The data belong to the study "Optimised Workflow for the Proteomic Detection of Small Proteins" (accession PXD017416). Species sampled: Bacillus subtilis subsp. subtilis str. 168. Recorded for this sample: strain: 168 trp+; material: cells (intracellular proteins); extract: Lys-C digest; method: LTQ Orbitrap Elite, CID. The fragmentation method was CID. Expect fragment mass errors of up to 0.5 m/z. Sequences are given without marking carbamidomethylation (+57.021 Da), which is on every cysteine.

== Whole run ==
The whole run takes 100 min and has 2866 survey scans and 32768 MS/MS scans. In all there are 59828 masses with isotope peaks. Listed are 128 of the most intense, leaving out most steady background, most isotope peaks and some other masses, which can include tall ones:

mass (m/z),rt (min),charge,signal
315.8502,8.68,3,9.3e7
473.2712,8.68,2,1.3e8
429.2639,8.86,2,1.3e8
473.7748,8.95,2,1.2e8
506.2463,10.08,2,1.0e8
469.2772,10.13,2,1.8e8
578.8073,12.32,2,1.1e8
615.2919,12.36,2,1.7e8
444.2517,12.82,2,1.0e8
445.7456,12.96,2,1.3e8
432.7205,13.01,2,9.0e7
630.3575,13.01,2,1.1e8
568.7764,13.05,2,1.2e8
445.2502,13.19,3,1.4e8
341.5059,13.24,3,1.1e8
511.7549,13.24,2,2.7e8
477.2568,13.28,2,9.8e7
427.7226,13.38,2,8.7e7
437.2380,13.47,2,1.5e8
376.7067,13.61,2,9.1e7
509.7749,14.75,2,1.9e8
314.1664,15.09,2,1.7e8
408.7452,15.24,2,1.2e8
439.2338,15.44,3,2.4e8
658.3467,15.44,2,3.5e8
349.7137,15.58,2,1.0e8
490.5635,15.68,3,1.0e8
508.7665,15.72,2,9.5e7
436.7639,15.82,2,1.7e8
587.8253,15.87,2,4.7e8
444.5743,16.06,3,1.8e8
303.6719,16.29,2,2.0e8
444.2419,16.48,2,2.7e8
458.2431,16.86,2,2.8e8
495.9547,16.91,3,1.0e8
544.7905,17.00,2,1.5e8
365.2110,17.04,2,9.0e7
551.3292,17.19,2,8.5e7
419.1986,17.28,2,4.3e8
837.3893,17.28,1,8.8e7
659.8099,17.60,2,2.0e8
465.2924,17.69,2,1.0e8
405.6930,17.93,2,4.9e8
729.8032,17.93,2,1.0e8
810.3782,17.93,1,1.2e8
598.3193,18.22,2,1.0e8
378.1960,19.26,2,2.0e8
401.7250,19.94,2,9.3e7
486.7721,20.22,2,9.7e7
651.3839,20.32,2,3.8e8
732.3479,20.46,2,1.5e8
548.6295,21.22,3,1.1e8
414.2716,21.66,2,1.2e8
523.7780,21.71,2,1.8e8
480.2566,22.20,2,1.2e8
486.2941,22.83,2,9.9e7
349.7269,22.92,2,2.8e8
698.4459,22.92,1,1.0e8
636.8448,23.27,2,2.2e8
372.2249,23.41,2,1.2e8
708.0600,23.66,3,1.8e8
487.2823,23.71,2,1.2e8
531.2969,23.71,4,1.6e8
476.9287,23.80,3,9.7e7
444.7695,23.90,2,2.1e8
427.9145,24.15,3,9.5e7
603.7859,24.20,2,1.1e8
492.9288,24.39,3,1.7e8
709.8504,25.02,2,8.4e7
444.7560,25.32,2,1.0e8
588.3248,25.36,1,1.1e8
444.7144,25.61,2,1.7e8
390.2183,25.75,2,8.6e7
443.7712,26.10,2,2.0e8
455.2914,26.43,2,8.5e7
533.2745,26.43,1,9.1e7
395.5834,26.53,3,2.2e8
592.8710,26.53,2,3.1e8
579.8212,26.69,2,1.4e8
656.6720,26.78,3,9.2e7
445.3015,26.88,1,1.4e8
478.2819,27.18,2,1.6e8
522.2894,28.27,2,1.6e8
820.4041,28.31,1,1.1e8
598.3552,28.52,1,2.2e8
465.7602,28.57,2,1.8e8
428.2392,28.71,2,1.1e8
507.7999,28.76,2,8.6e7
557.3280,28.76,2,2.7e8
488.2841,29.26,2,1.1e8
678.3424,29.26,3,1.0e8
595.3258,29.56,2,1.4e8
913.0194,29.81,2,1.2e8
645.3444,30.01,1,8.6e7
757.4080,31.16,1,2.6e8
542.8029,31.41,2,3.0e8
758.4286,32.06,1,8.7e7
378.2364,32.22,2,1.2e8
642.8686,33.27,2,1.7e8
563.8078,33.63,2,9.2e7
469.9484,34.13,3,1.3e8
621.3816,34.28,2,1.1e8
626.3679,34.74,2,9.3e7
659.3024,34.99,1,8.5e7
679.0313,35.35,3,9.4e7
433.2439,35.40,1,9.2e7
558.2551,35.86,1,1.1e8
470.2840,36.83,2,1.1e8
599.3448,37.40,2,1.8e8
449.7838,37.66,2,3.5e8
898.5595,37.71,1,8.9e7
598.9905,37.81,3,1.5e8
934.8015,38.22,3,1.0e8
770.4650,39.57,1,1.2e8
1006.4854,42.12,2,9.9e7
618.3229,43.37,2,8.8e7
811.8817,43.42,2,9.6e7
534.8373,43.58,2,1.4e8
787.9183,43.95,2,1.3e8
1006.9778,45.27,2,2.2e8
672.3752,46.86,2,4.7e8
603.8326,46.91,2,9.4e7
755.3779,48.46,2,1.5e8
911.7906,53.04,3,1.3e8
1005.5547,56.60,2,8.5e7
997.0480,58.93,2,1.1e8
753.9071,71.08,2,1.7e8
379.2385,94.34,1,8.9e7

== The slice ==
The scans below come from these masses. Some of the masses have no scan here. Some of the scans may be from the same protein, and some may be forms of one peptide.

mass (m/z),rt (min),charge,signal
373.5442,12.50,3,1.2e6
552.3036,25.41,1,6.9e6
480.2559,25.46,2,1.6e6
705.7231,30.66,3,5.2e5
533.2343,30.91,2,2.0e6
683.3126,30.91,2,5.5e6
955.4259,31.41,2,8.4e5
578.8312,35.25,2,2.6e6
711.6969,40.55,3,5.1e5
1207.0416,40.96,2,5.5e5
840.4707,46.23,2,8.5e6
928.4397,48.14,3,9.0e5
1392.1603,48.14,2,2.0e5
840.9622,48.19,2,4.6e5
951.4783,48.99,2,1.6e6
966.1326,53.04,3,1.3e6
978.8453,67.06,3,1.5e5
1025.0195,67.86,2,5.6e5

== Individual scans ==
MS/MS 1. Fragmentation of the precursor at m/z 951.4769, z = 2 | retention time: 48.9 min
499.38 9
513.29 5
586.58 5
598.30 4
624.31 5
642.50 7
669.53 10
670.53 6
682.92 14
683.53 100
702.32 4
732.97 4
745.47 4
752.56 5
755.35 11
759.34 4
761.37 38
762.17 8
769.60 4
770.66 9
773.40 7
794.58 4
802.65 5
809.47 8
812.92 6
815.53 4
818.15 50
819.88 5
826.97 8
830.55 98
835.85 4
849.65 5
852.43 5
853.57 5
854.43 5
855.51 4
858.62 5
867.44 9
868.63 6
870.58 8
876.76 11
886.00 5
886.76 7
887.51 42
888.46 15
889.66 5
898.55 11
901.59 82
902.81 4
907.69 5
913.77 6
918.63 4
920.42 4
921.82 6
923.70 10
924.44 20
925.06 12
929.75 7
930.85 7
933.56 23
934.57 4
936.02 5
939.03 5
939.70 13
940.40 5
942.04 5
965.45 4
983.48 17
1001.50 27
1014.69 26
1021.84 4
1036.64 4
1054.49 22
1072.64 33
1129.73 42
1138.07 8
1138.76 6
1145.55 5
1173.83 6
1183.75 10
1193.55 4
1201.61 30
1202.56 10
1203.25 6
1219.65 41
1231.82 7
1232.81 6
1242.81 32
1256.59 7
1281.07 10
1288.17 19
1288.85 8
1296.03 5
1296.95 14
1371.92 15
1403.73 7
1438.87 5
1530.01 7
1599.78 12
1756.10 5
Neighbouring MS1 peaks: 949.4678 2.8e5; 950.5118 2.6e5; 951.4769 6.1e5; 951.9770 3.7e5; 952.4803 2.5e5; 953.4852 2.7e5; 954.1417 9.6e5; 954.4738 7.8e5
Interpreted peaks:
499.38 y5
586.58 y6
683.53 y7
830.55 y8
901.59 y9
1014.69 y10
1129.73 y11
1242.81 y12
1371.92 y13
1530.01 y15
858.62 y17++
773.40 b8
888.46 b9
1001.50 b10
1072.64 b11
1219.65 b12
1403.73 b14
1599.78 b16
513.29 b6-H2O
755.35 b8-H2O
983.48 b10-H2O
1054.49 b11-H2O
1201.61 b12-H2O
745.47 a8
889.66 b9 isotope
1202.56 b12-H2O isotope
Rank 1: GEGEGTELDIAFPSPVGVK
Match confidence: 99%

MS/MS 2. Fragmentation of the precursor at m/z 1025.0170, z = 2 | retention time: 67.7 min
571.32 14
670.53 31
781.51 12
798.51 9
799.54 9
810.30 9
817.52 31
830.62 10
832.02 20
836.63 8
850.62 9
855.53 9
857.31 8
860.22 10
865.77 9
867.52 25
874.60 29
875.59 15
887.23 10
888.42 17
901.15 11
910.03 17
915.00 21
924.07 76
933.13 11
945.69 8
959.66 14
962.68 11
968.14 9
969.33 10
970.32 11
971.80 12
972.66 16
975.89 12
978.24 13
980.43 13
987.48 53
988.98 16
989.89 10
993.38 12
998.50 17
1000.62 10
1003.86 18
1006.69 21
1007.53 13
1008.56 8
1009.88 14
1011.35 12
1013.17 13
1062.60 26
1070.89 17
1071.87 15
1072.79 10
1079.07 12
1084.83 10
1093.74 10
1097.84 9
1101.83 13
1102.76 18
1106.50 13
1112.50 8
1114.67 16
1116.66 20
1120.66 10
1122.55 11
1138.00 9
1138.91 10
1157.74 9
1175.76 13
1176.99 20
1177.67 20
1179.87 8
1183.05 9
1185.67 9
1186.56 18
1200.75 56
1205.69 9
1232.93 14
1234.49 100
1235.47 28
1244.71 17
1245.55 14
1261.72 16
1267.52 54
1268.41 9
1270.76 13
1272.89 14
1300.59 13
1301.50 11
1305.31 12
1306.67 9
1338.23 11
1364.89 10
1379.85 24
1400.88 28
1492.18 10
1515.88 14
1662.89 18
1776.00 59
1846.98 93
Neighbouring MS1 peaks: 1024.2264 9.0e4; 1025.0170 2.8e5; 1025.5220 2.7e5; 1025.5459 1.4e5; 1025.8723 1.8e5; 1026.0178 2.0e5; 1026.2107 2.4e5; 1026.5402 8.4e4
Interpreted peaks:
1062.60 y10
1175.76 y11
1379.85 y13
571.32 b5
670.53 b6
817.52 b7
874.60 b8
987.48 b9
1116.66 b10
1244.71 b11
1400.88 b13
1515.88 b14
1662.89 b15
1776.00 b16
1846.98 b17
924.07 b17++
857.31 b8-NH3
875.59 b8 isotope
1245.55 b11 isotope
Rank 1: DARDIVFGIEQGVDFIAPS
Match confidence: 99%

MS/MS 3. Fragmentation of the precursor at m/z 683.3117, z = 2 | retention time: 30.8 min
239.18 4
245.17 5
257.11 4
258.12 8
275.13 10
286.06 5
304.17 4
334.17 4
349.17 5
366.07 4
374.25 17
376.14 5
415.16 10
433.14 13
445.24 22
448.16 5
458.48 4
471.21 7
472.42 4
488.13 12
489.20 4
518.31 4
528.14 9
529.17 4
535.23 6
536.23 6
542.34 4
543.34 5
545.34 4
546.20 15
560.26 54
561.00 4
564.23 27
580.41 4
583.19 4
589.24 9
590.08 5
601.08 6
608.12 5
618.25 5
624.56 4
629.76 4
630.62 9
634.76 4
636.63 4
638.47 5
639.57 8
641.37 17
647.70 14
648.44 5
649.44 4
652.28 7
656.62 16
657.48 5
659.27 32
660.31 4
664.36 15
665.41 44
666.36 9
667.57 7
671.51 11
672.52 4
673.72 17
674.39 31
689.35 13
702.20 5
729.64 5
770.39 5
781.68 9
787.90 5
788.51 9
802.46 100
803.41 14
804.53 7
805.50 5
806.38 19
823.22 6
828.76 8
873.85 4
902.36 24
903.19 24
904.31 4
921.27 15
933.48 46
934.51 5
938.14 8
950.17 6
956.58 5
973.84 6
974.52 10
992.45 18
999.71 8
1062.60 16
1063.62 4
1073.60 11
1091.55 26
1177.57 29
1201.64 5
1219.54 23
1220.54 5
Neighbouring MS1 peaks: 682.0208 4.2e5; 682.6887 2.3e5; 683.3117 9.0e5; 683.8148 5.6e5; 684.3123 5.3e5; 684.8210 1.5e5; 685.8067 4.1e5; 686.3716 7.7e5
Interpreted peaks:
275.13 y2
374.25 y3
445.24 y4
560.26 y5
689.35 y6
802.46 y7
933.48 y8
1062.60 y9
1177.57 y10
589.24 y10++
304.17 b3
433.14 b4
564.23 b5
806.38 b7
921.27 b8
992.45 b9
1091.55 b10
1219.54 b11
258.12 y2-NH3
542.34 y5-H2O
543.34 y5-NH3
286.06 b3-H2O
415.16 b4-H2O
546.20 b5-H2O
659.27 b6-H2O
674.39 p-H2O++
660.31 b6-H2O isotope
803.41 y7 isotope
934.51 y8 isotope
1063.62 y9 isotope
1220.54 b11 isotope
Rank 1: STDEMLEDAVQK
Match confidence: 99%

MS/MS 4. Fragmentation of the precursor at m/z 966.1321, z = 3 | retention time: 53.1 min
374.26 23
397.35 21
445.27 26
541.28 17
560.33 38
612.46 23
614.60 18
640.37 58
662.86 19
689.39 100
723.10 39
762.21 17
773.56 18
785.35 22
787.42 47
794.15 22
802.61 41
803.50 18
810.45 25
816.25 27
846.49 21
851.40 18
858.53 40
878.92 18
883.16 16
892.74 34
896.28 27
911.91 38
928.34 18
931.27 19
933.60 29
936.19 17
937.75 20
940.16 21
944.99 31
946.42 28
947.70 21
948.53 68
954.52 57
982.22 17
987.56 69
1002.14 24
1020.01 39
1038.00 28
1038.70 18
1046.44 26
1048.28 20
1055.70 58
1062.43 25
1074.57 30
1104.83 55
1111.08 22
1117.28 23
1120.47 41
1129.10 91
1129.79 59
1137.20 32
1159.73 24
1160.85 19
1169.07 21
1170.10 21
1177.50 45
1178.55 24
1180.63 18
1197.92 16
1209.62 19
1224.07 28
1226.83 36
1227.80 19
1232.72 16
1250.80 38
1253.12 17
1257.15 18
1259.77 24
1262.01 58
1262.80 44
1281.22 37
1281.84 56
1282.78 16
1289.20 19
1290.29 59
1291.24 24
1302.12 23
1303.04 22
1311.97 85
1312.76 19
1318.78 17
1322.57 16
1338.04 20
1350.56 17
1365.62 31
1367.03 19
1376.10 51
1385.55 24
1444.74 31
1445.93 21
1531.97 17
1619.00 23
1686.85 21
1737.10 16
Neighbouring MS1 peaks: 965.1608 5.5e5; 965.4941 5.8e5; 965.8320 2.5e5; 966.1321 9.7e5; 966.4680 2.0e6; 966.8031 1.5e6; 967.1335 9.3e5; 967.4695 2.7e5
Against scan 3, this peptide measures about 1530.77 Da heavier. Shared peaks include scan 3's y3, y4, y5, y6, y7, y8, y9 and y10.
Interpreted peaks:
374.26 y3
445.27 y4
560.33 y5
689.39 y6
802.61 y7
933.60 y8
1062.43 y9
1177.50 y10
1365.62 y12
911.91 y17++
1020.01 y19++
1055.70 y20++
1129.10 y21++
1250.80 y24++
397.35 b4
541.28 b6
640.37 b7
787.42 b8
858.53 b9
987.56 b10
1074.57 b11
1259.77 b13
1444.74 b15
723.10 b15++
1048.28 b21++
1104.83 b22++
1169.07 b23++
1226.83 b24++
1262.01 b25++
1311.97 b26++
1376.10 b27++
851.40 b18-H2O++
1253.12 b25-H2O++
612.46 a7
803.50 y7 isotope
1445.93 b15 isotope
Rank 1: LALVSGVFAESGQNASSTDEMLEDAVQK
Match confidence: 99%

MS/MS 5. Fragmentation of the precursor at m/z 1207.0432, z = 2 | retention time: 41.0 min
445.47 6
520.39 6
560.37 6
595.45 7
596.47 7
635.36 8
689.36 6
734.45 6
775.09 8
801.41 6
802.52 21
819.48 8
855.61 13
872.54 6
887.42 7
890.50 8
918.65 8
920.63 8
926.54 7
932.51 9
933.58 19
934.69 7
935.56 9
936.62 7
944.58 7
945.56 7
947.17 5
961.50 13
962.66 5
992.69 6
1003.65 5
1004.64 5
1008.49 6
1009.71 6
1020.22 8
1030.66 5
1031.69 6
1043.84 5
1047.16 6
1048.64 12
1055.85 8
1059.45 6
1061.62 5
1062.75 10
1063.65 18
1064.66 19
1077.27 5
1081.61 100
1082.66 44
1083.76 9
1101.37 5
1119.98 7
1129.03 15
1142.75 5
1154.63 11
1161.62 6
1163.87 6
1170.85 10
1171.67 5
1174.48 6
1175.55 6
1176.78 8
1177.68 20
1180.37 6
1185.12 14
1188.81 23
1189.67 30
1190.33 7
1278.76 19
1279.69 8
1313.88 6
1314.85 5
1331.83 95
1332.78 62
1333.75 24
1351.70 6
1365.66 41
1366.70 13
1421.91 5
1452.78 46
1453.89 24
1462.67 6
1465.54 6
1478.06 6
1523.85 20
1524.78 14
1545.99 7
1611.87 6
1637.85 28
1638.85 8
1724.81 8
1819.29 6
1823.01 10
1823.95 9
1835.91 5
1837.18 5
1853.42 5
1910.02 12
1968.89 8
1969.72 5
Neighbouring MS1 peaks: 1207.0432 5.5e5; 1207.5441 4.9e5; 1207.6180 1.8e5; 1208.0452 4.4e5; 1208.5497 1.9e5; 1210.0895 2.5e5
Relative to scan 4, this peptide measures about 483.30 Da lighter. The peaks in common include scan 4's y6, y7, y8, y9, y10, y12, y19++ and y21++. Shifted by that mass: scan 4's b15 to 961.50 (b10 here).
Interpreted peaks:
445.47 y4
560.37 y5
689.36 y6
802.52 y7
933.58 y8
1062.75 y9
1177.68 y10
1278.76 y11
1365.66 y12
1452.78 y13
1523.85 y14
1637.85 y15
819.48 y15++
1823.01 y17
1910.02 y18
1020.22 y19++
1129.03 y21++
890.50 b9
961.50 b10
1048.64 b11
1351.70 b14
1611.87 b16
1724.81 b17
1968.89 b19
872.54 b9-H2O
944.58 b10-NH3
1030.66 b11-H2O
1031.69 b11-NH3
1462.67 b15-H2O
1835.91 b18-H2O
934.69 y8 isotope
962.66 b10 isotope
1279.69 y11 isotope
1366.70 y12 isotope
1453.89 y13 isotope
1524.78 y14 isotope
1638.85 y15 isotope
1823.95 y17 isotope
1969.72 b19 isotope
Rank 1: GVFAESGQNASSTDEMLEDAVQK
Match confidence: 99%

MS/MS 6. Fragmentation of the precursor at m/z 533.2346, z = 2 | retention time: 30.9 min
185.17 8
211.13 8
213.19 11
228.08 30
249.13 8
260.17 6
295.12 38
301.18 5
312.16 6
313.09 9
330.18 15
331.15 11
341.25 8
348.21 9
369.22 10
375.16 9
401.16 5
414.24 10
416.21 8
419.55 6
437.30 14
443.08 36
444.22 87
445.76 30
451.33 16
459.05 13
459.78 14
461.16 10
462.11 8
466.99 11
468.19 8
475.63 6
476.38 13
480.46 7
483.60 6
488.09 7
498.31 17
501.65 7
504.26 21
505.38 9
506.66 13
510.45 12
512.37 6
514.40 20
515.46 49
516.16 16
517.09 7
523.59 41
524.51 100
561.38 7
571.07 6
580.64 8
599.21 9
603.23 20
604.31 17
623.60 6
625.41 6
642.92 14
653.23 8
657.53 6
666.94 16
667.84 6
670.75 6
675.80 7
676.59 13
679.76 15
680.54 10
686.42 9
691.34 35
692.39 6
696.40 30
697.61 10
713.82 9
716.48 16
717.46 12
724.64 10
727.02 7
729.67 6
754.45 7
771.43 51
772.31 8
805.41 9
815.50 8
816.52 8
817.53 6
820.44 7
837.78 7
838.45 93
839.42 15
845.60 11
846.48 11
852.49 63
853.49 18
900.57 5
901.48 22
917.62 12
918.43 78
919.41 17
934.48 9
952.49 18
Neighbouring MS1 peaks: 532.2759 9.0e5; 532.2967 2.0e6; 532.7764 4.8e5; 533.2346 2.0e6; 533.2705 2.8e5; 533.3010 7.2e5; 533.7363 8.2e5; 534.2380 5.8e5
Interpreted peaks:
295.12 y2
604.31 y5
691.34 y6
838.45 y7
952.49 y8
228.08 b2
375.16 b3
771.43 b7
918.43 b8
820.44 y7-H2O
934.48 y8-H2O
211.13 b2-NH3
444.22 b4-H2O
754.45 b7-NH3
901.48 b8-NH3
524.51 p-H2O++
692.39 y6 isotope
772.31 b7 isotope
839.42 y7 isotope
919.41 b8 isotope
Rank 1: LNFSHGDFE
Match confidence: 99%

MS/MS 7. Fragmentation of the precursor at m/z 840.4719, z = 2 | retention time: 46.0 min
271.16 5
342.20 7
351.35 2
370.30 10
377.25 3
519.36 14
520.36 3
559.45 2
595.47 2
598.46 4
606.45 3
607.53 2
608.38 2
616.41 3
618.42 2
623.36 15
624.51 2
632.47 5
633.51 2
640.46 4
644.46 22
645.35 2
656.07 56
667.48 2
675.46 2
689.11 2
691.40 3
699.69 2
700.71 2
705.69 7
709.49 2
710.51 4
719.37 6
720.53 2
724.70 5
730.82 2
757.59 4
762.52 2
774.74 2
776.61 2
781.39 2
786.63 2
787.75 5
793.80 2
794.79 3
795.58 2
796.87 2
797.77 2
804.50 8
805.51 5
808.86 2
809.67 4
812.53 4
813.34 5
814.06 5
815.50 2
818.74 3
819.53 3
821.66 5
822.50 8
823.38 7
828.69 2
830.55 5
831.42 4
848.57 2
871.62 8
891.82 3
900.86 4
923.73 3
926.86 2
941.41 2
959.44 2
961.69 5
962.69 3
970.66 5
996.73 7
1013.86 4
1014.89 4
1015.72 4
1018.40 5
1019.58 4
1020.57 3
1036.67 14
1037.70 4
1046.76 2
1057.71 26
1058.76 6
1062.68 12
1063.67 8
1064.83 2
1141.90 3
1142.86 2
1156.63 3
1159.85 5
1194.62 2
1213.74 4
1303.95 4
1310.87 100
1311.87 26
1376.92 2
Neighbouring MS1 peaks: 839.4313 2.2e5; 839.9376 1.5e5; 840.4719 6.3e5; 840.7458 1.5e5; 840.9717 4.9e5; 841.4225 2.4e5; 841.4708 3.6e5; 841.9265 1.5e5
Interpreted peaks:
377.25 y3
644.46 y6
757.59 y7
871.62 y8
970.66 y9
1057.71 y10
1213.74 y12
1310.87 y13
656.07 y13++
271.16 b3
370.30 b4
623.36 b7
710.51 b8
809.67 b9
923.73 b10
1036.67 b11
1303.95 b14
606.45 b7-NH3
595.47 a7
624.51 b7 isotope
645.35 y6 isotope
1037.70 b11 isotope
1058.76 y10 isotope
1311.87 y13 isotope
Rank 1: GVNVPGVSVNLPGITEK
Match confidence: 99%

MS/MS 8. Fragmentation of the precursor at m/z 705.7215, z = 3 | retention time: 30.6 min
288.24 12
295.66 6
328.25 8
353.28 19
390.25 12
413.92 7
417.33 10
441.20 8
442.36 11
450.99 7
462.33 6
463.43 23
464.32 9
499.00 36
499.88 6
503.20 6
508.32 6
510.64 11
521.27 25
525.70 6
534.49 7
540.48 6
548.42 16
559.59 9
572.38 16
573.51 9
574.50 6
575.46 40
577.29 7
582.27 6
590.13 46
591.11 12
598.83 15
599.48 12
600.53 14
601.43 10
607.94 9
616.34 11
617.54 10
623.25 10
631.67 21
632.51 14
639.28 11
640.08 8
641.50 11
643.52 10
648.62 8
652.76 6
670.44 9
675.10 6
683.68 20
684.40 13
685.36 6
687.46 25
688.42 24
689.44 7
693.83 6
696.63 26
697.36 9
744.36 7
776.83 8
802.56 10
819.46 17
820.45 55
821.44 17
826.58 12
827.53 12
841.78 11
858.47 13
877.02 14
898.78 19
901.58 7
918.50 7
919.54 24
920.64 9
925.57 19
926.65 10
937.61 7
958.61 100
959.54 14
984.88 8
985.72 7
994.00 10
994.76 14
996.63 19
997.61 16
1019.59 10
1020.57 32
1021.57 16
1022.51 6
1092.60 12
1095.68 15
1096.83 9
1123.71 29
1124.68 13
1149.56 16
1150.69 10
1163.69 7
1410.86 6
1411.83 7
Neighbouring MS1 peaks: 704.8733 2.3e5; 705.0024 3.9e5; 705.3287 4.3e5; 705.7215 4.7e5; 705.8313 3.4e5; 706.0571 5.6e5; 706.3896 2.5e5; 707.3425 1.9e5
Interpreted peaks:
390.25 y3
295.66 y5++
353.28 y6++
820.45 y7
919.54 y8
1020.57 y9
898.78 y17++
417.33 b3
616.34 b5
826.58 b7
413.92 b7++
925.57 b8
463.43 b8++
996.63 b9
499.00 b9++
1095.68 b10
548.42 b10++
598.83 b11++
648.62 b12++
1410.86 b13
572.38 y5-H2O
901.58 y8-H2O
590.13 b11-H2O++
821.44 y7 isotope
920.64 y8 isotope
926.65 b8 isotope
1021.57 y9 isotope
1096.83 b10 isotope
Rank 1: YRPQAPIVAVTVN(deam)DSISRK
Match confidence: 95%

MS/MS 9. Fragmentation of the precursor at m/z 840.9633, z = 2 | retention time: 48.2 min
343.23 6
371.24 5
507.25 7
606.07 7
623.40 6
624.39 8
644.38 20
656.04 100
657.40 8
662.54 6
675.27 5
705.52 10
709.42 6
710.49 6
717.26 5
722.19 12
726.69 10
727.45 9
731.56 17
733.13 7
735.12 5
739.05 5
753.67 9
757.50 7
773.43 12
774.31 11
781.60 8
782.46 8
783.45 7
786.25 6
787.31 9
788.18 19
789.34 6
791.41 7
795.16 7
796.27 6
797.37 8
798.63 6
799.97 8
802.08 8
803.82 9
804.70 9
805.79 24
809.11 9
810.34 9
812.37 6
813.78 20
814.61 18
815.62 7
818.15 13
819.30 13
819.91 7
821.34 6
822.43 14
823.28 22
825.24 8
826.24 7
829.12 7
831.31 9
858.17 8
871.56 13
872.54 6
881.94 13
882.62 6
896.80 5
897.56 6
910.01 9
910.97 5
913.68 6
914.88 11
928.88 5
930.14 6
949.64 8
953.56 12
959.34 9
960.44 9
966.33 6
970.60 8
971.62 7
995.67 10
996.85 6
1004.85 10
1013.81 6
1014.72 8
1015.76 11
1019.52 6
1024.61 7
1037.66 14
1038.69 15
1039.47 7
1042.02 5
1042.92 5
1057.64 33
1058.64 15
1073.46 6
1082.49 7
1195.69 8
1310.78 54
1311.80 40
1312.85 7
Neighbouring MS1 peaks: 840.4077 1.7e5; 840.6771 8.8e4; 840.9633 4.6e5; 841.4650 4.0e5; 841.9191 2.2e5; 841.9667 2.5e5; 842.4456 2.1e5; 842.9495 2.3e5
Relative to scan 7, the neutral mass is about 0.98 Da heavier. Shared peaks include scan 7's y6, y7, y8, y9, y10, y13 and y13++.
Interpreted peaks:
644.38 y6
757.50 y7
871.56 y8
970.60 y9
1057.64 y10
1310.78 y13
656.04 y13++
705.52 y14++
371.24 b4
624.39 b7
810.34 b9
1037.66 b11
953.56 y9-NH3
1195.69 y12-H2O
507.25 b6-H2O
1019.52 b11-H2O
343.23 a4
782.46 a9
872.54 y8 isotope
1058.64 y10 isotope
1311.80 y13 isotope
Rank 1: GVN(deam)VPGVSVNLPGITEK
Match confidence: 95%

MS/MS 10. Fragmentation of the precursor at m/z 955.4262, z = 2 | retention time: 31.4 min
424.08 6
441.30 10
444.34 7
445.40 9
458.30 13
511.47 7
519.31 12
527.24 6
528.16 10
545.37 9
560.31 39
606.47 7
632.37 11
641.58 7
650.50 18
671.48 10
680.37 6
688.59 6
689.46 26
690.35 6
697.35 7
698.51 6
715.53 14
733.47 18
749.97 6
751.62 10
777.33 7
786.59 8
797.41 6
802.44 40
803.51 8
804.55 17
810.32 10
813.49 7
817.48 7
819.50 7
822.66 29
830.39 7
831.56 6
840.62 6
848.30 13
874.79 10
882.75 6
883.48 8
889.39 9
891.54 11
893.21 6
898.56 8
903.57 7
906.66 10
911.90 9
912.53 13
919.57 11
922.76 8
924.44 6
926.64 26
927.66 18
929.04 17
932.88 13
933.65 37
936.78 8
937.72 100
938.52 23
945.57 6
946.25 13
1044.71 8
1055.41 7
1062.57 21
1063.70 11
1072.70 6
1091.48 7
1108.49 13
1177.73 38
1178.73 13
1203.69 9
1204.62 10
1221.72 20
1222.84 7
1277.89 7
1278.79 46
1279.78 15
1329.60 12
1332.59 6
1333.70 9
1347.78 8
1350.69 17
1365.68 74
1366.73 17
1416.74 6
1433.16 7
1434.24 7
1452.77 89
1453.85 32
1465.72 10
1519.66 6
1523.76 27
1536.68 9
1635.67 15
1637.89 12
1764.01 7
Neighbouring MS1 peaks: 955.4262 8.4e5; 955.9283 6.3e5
Against scan 5, the neutral mass is about 503.23 Da lighter. Shared peaks include scan 5's y9, y10, y11, y12, y13, y14, y15 and y15++. Shifted by that mass: scan 5's b10 to 458.30 (b5 here), b11 to 545.37 (b6 here), b14 to 848.30 (b9 here), b16 to 1108.49 (b11 here), b17 to 1221.72 (b12 here).
Interpreted peaks:
445.40 y4
560.31 y5
689.46 y6
802.44 y7
933.65 y8
1062.57 y9
1177.73 y10
1278.79 y11
1365.68 y12
1452.77 y13
1523.76 y14
1637.89 y15
819.50 y15++
883.48 y16++
458.30 b5
545.37 b6
632.37 b7
733.47 b8
848.30 b9
1108.49 b11
1221.72 b12
1350.69 b13
1465.72 b14
1536.68 b15
1635.67 b16
1764.01 b17
671.48 y6-H2O
1044.71 y9-H2O
1347.78 y12-H2O
441.30 b5-NH3
527.24 b6-H2O
528.16 b6-NH3
715.53 b8-H2O
830.39 b9-H2O
1091.48 b11-NH3
1203.69 b12-H2O
1204.62 b12-NH3
1332.59 b13-H2O
1333.70 b13-NH3
1519.66 b15-NH3
690.35 y6 isotope
803.51 y7 isotope
1063.70 y9 isotope
1178.73 y10 isotope
1222.84 b12 isotope
1279.78 y11 isotope
1366.73 y12 isotope
1453.85 y13 isotope
Rank 1: SGQNASSTDEMLEDAVQK
Match confidence: 99%

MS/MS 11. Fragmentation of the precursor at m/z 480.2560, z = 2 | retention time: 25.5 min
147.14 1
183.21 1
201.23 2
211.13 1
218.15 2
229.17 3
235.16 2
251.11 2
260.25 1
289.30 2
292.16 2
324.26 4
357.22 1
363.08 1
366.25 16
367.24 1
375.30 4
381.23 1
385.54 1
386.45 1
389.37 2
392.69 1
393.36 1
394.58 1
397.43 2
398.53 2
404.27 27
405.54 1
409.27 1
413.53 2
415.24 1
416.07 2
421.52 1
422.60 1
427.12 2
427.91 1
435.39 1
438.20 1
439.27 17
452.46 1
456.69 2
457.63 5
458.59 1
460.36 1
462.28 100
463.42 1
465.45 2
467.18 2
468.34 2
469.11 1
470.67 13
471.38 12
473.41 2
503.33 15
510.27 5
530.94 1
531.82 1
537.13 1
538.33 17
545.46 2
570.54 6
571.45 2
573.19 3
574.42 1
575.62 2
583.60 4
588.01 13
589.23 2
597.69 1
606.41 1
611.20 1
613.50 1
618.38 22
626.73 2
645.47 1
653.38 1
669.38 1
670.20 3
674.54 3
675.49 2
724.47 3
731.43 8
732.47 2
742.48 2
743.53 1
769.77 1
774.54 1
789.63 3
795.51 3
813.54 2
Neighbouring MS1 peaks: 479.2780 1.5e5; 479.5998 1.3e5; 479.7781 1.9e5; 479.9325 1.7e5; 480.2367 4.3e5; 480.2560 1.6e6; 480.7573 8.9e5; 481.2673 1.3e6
Interpreted peaks:
404.27 y4
503.33 y5
618.38 y6
731.43 y7
366.25 y7++
229.17 b2
742.48 b7
324.26 b3-H2O
439.27 b4-H2O
538.33 b5-H2O
724.47 b7-H2O
795.51 b8-H2O
471.38 p-H2O++
732.47 y7 isotope
743.53 b7 isotope
Rank 1: EVLDVDAAK
Match confidence: 99%

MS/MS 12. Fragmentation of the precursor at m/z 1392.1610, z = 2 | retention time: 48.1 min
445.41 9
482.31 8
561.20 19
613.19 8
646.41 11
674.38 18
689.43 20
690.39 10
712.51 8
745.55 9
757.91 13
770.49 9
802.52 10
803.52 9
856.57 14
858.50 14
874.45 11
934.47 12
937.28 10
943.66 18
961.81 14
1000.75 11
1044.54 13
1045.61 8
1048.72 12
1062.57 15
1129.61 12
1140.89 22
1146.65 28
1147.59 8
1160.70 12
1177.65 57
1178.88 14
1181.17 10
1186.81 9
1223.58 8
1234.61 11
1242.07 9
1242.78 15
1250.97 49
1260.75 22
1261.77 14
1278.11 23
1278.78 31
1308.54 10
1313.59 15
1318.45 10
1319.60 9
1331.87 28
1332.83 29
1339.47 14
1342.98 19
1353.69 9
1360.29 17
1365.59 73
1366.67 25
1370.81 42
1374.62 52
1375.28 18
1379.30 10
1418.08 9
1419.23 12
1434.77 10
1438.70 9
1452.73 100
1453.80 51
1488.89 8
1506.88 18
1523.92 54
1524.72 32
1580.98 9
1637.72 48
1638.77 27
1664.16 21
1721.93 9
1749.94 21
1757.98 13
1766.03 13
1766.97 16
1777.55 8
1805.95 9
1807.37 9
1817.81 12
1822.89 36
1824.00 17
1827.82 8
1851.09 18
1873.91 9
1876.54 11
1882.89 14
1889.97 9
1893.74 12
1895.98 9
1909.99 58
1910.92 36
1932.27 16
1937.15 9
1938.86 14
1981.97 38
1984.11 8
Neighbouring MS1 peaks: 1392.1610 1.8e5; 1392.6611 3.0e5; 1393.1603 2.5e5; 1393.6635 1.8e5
Relative to scan 4, the neutral mass is about 113.07 Da lighter. Recurring here: that scan's y4, y6, y7, y9, y10, y12 and y24++. Moved by the same mass: scan 4's b8 to 674.38 (b7 here), b9 to 745.55 (b8 here), b10 to 874.45 (b9 here), b11 to 961.81 (b10 here), b13 to 1146.65 (b12 here).
Interpreted peaks:
445.41 y4
689.43 y6
802.52 y7
1062.57 y9
1177.65 y10
1278.78 y11
1365.59 y12
1452.73 y13
1523.92 y14
1637.72 y15
1766.03 y16
1822.89 y17
1909.99 y18
1250.97 y24++
674.38 b7
745.55 b8
874.45 b9
961.81 b10
1146.65 b12
1260.75 b13
1331.87 b14
1721.93 b18
1851.09 b19
1981.97 b20
1044.54 y9-H2O
1434.77 y13-H2O
856.57 b9-H2O
943.66 b10-H2O
1129.61 b12-NH3
1242.78 b13-H2O
646.41 a7
690.39 y6 isotope
1045.61 y9-H2O isotope
1147.59 b12 isotope
1261.77 b13 isotope
1332.83 b14 isotope
1366.67 y12 isotope
1453.80 y13 isotope
1524.72 y14 isotope
1638.77 y15 isotope
1766.97 y16 isotope
1824.00 y17 isotope
1910.92 y18 isotope
Rank 1: ALVSGVFAESGQNASSTDEMLEDAVQK
Match confidence: 99%

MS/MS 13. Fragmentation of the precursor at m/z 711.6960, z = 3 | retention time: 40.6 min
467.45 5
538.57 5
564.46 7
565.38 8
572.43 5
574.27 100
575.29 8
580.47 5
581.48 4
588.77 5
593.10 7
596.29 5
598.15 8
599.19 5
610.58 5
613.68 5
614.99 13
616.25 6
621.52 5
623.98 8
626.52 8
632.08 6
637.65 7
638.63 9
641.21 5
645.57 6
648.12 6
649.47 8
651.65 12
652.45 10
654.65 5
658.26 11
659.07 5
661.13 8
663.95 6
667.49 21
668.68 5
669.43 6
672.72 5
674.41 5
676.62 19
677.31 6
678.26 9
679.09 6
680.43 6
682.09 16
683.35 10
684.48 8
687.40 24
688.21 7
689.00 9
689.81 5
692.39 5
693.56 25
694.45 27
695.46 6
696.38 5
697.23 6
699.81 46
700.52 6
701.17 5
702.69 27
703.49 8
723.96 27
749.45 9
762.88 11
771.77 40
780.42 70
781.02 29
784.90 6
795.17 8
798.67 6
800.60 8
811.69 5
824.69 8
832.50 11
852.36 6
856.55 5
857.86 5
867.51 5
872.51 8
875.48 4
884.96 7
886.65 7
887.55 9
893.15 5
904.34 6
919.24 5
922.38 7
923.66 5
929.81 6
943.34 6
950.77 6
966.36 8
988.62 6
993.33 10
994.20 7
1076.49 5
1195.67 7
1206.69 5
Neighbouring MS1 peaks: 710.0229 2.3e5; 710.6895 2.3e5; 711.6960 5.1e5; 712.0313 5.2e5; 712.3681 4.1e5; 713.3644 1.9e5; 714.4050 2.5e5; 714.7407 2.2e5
Interpreted peaks:
574.27 y5
687.40 y6
800.60 y7
887.55 y8
988.62 y9
651.65 y12++
832.50 b7
667.49 b12++
780.42 b14++
614.99 b11-H2O++
771.77 b14-H2O++
723.96 b13++ or y13-H2O++
575.29 y5 isotope
688.21 y6 isotope
Rank 1: RLLDGNYPDTTSLIPQDSK
Match confidence: 99%

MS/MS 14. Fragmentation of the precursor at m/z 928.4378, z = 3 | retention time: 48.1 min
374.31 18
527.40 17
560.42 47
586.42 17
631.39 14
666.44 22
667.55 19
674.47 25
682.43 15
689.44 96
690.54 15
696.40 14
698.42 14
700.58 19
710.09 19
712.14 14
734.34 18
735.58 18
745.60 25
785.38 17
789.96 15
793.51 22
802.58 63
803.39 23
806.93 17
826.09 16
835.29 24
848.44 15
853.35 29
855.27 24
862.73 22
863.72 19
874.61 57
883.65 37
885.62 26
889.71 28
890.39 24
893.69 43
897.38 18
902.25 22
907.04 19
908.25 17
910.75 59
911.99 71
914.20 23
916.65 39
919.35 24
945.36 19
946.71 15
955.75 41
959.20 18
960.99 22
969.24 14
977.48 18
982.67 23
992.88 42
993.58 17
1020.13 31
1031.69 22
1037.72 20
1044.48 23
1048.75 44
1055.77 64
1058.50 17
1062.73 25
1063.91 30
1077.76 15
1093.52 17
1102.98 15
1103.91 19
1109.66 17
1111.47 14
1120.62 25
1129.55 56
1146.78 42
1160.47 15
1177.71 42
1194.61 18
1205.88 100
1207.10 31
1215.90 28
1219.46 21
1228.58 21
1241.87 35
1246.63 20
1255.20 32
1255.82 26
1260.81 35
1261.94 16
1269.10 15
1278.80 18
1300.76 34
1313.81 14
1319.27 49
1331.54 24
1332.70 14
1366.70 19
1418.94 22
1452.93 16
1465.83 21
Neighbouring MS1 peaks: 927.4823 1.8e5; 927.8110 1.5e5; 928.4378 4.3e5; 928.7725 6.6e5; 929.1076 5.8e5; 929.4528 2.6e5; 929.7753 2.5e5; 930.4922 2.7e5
Same neutral mass as scan 12, in a different charge state and at about the same time. The peaks in common include that scan's b9, b12, b13, y6, y7, y9, y10 and y11.
Interpreted peaks:
374.31 y3
560.42 y5
689.44 y6
802.58 y7
1062.73 y9
1177.71 y10
1278.80 y11
883.65 y16++
911.99 y17++
955.75 y18++
1020.13 y19++
1055.77 y20++
527.40 b6
674.47 b7
745.60 b8
874.61 b9
1146.78 b12
1260.81 b13
666.44 b14++
710.09 b15++
1205.88 b24++
1255.20 b25++
1319.27 b26++
1313.81 b14-H2O
982.67 b20-H2O++
690.54 y6 isotope
803.39 y7 isotope
1261.94 b13 isotope
Rank 1: ALVSGVFAESGQNASSTDEMLEDAVQK
Match confidence: 99%

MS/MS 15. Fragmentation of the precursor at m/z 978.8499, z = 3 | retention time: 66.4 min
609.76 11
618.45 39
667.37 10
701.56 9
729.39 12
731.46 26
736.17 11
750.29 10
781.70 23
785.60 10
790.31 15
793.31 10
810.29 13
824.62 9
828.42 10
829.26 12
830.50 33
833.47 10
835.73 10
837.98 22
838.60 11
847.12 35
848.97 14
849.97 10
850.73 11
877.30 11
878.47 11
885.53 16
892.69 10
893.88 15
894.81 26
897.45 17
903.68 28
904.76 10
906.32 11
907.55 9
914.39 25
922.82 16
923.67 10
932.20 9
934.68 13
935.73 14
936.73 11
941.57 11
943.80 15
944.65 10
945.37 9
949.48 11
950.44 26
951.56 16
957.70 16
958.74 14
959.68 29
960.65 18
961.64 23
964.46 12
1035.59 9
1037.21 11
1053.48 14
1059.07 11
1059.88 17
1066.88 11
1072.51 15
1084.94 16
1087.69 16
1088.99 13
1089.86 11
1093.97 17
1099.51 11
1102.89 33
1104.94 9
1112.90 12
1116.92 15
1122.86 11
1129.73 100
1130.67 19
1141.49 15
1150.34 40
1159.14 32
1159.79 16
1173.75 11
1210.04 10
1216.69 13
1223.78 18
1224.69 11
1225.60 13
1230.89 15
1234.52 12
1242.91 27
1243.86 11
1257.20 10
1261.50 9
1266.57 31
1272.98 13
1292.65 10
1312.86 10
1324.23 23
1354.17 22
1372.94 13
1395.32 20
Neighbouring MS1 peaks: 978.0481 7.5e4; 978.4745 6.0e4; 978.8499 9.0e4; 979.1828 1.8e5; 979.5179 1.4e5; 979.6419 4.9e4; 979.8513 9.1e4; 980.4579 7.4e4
Interpreted peaks:
618.45 y6
731.46 y7
830.50 y8
959.68 y9
1129.73 y11
847.12 b16++
903.68 b17++
932.20 b18++
1102.89 b21++
1159.14 b22++
1266.57 b24++
1150.34 b22-H2O++
1242.91 y12 or y24++
1292.65 b12 or y25++
960.65 y9 isotope
1130.67 y11 isotope
Rank 1: VHDVEQGSTILLDDGLIGLEVLDVDAAK
Match confidence: 90%

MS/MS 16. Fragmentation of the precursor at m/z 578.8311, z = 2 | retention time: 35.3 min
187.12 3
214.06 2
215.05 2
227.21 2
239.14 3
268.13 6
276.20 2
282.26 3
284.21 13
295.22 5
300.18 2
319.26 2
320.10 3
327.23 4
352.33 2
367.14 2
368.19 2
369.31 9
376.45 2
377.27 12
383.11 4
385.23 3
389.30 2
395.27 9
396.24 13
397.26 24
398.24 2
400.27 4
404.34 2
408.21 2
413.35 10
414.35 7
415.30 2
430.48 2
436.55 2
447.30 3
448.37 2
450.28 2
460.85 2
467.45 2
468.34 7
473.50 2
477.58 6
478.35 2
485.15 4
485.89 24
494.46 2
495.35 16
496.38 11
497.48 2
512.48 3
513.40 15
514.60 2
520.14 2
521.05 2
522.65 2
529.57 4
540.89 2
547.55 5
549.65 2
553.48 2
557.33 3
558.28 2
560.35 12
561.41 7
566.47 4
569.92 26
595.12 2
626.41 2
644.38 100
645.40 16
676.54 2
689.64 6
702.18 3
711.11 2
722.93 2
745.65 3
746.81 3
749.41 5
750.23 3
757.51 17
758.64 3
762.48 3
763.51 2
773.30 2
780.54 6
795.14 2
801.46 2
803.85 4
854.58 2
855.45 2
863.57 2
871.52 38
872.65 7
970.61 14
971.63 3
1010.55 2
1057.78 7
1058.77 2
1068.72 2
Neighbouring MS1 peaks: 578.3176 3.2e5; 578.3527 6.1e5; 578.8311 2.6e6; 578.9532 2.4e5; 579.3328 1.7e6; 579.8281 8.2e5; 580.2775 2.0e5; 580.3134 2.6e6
Relative to scan 7, this peptide measures about 523.28 Da lighter. Recurring here: that scan's y3, y6, y7, y8 and y9. Shifted by that mass: that scan's b8 to 187.12 (b2 here), b10 to 400.27 (b4 here), b11 to 513.40 (b5 here), b14 to 780.54 (b8 here).
Interpreted peaks:
276.20 y2
377.27 y3
644.38 y6
757.51 y7
871.52 y8
970.61 y9
485.89 y9++
187.12 b2
400.27 b4
513.40 b5
780.54 b8
268.13 b3-H2O
495.35 b5-H2O
762.48 b8-H2O
569.92 p-H2O++
514.60 b5 isotope
645.40 y6 isotope
758.64 y7 isotope
872.65 y8 isotope
971.63 y9 isotope
Rank 1: VSVNLPGITEK
Match confidence: 99%

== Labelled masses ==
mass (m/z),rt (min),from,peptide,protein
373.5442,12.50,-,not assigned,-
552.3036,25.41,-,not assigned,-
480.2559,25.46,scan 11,EVLDVDAAK,pyk
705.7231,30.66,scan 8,YRPQAPIVAVTVN(deam)DSISRK,pyk
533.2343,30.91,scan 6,LNFSHGDFE,pyk
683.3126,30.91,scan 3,STDEMLEDAVQK,pyk
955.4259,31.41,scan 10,SGQNASSTDEMLEDAVQK,pyk
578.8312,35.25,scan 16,VSVNLPGITEK,pyk
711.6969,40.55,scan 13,RLLDGNYPDTTSLIPQDSK,dnaN
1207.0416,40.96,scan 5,GVFAESGQNASSTDEMLEDAVQK,pyk
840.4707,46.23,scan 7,GVNVPGVSVNLPGITEK,pyk
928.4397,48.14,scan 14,ALVSGVFAESGQNASSTDEMLEDAVQK,pyk
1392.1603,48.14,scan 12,ALVSGVFAESGQNASSTDEMLEDAVQK,pyk
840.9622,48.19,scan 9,GVN(deam)VPGVSVNLPGITEK,pyk
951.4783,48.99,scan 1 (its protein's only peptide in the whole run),GEGEGTELDIAFPSPVGVK,pcrA (rests on one peptide)
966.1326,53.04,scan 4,LALVSGVFAESGQNASSTDEMLEDAVQK,pyk
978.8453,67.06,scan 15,VHDVEQGSTILLDDGLIGLEVLDVDAAK,pyk
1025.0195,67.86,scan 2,DARDIVFGIEQGVDFIAPS,pyk

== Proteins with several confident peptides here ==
- Scans 2, 3, 4, 5, 6, 7, 8, 9, 10, 11, 12, 14, 15 and 16: 12 peptides of Pyruvate kinase (pyk, P80885). These scans cover residues 33-41, 112-139, 157-192 and 392-438 of its 585 residues.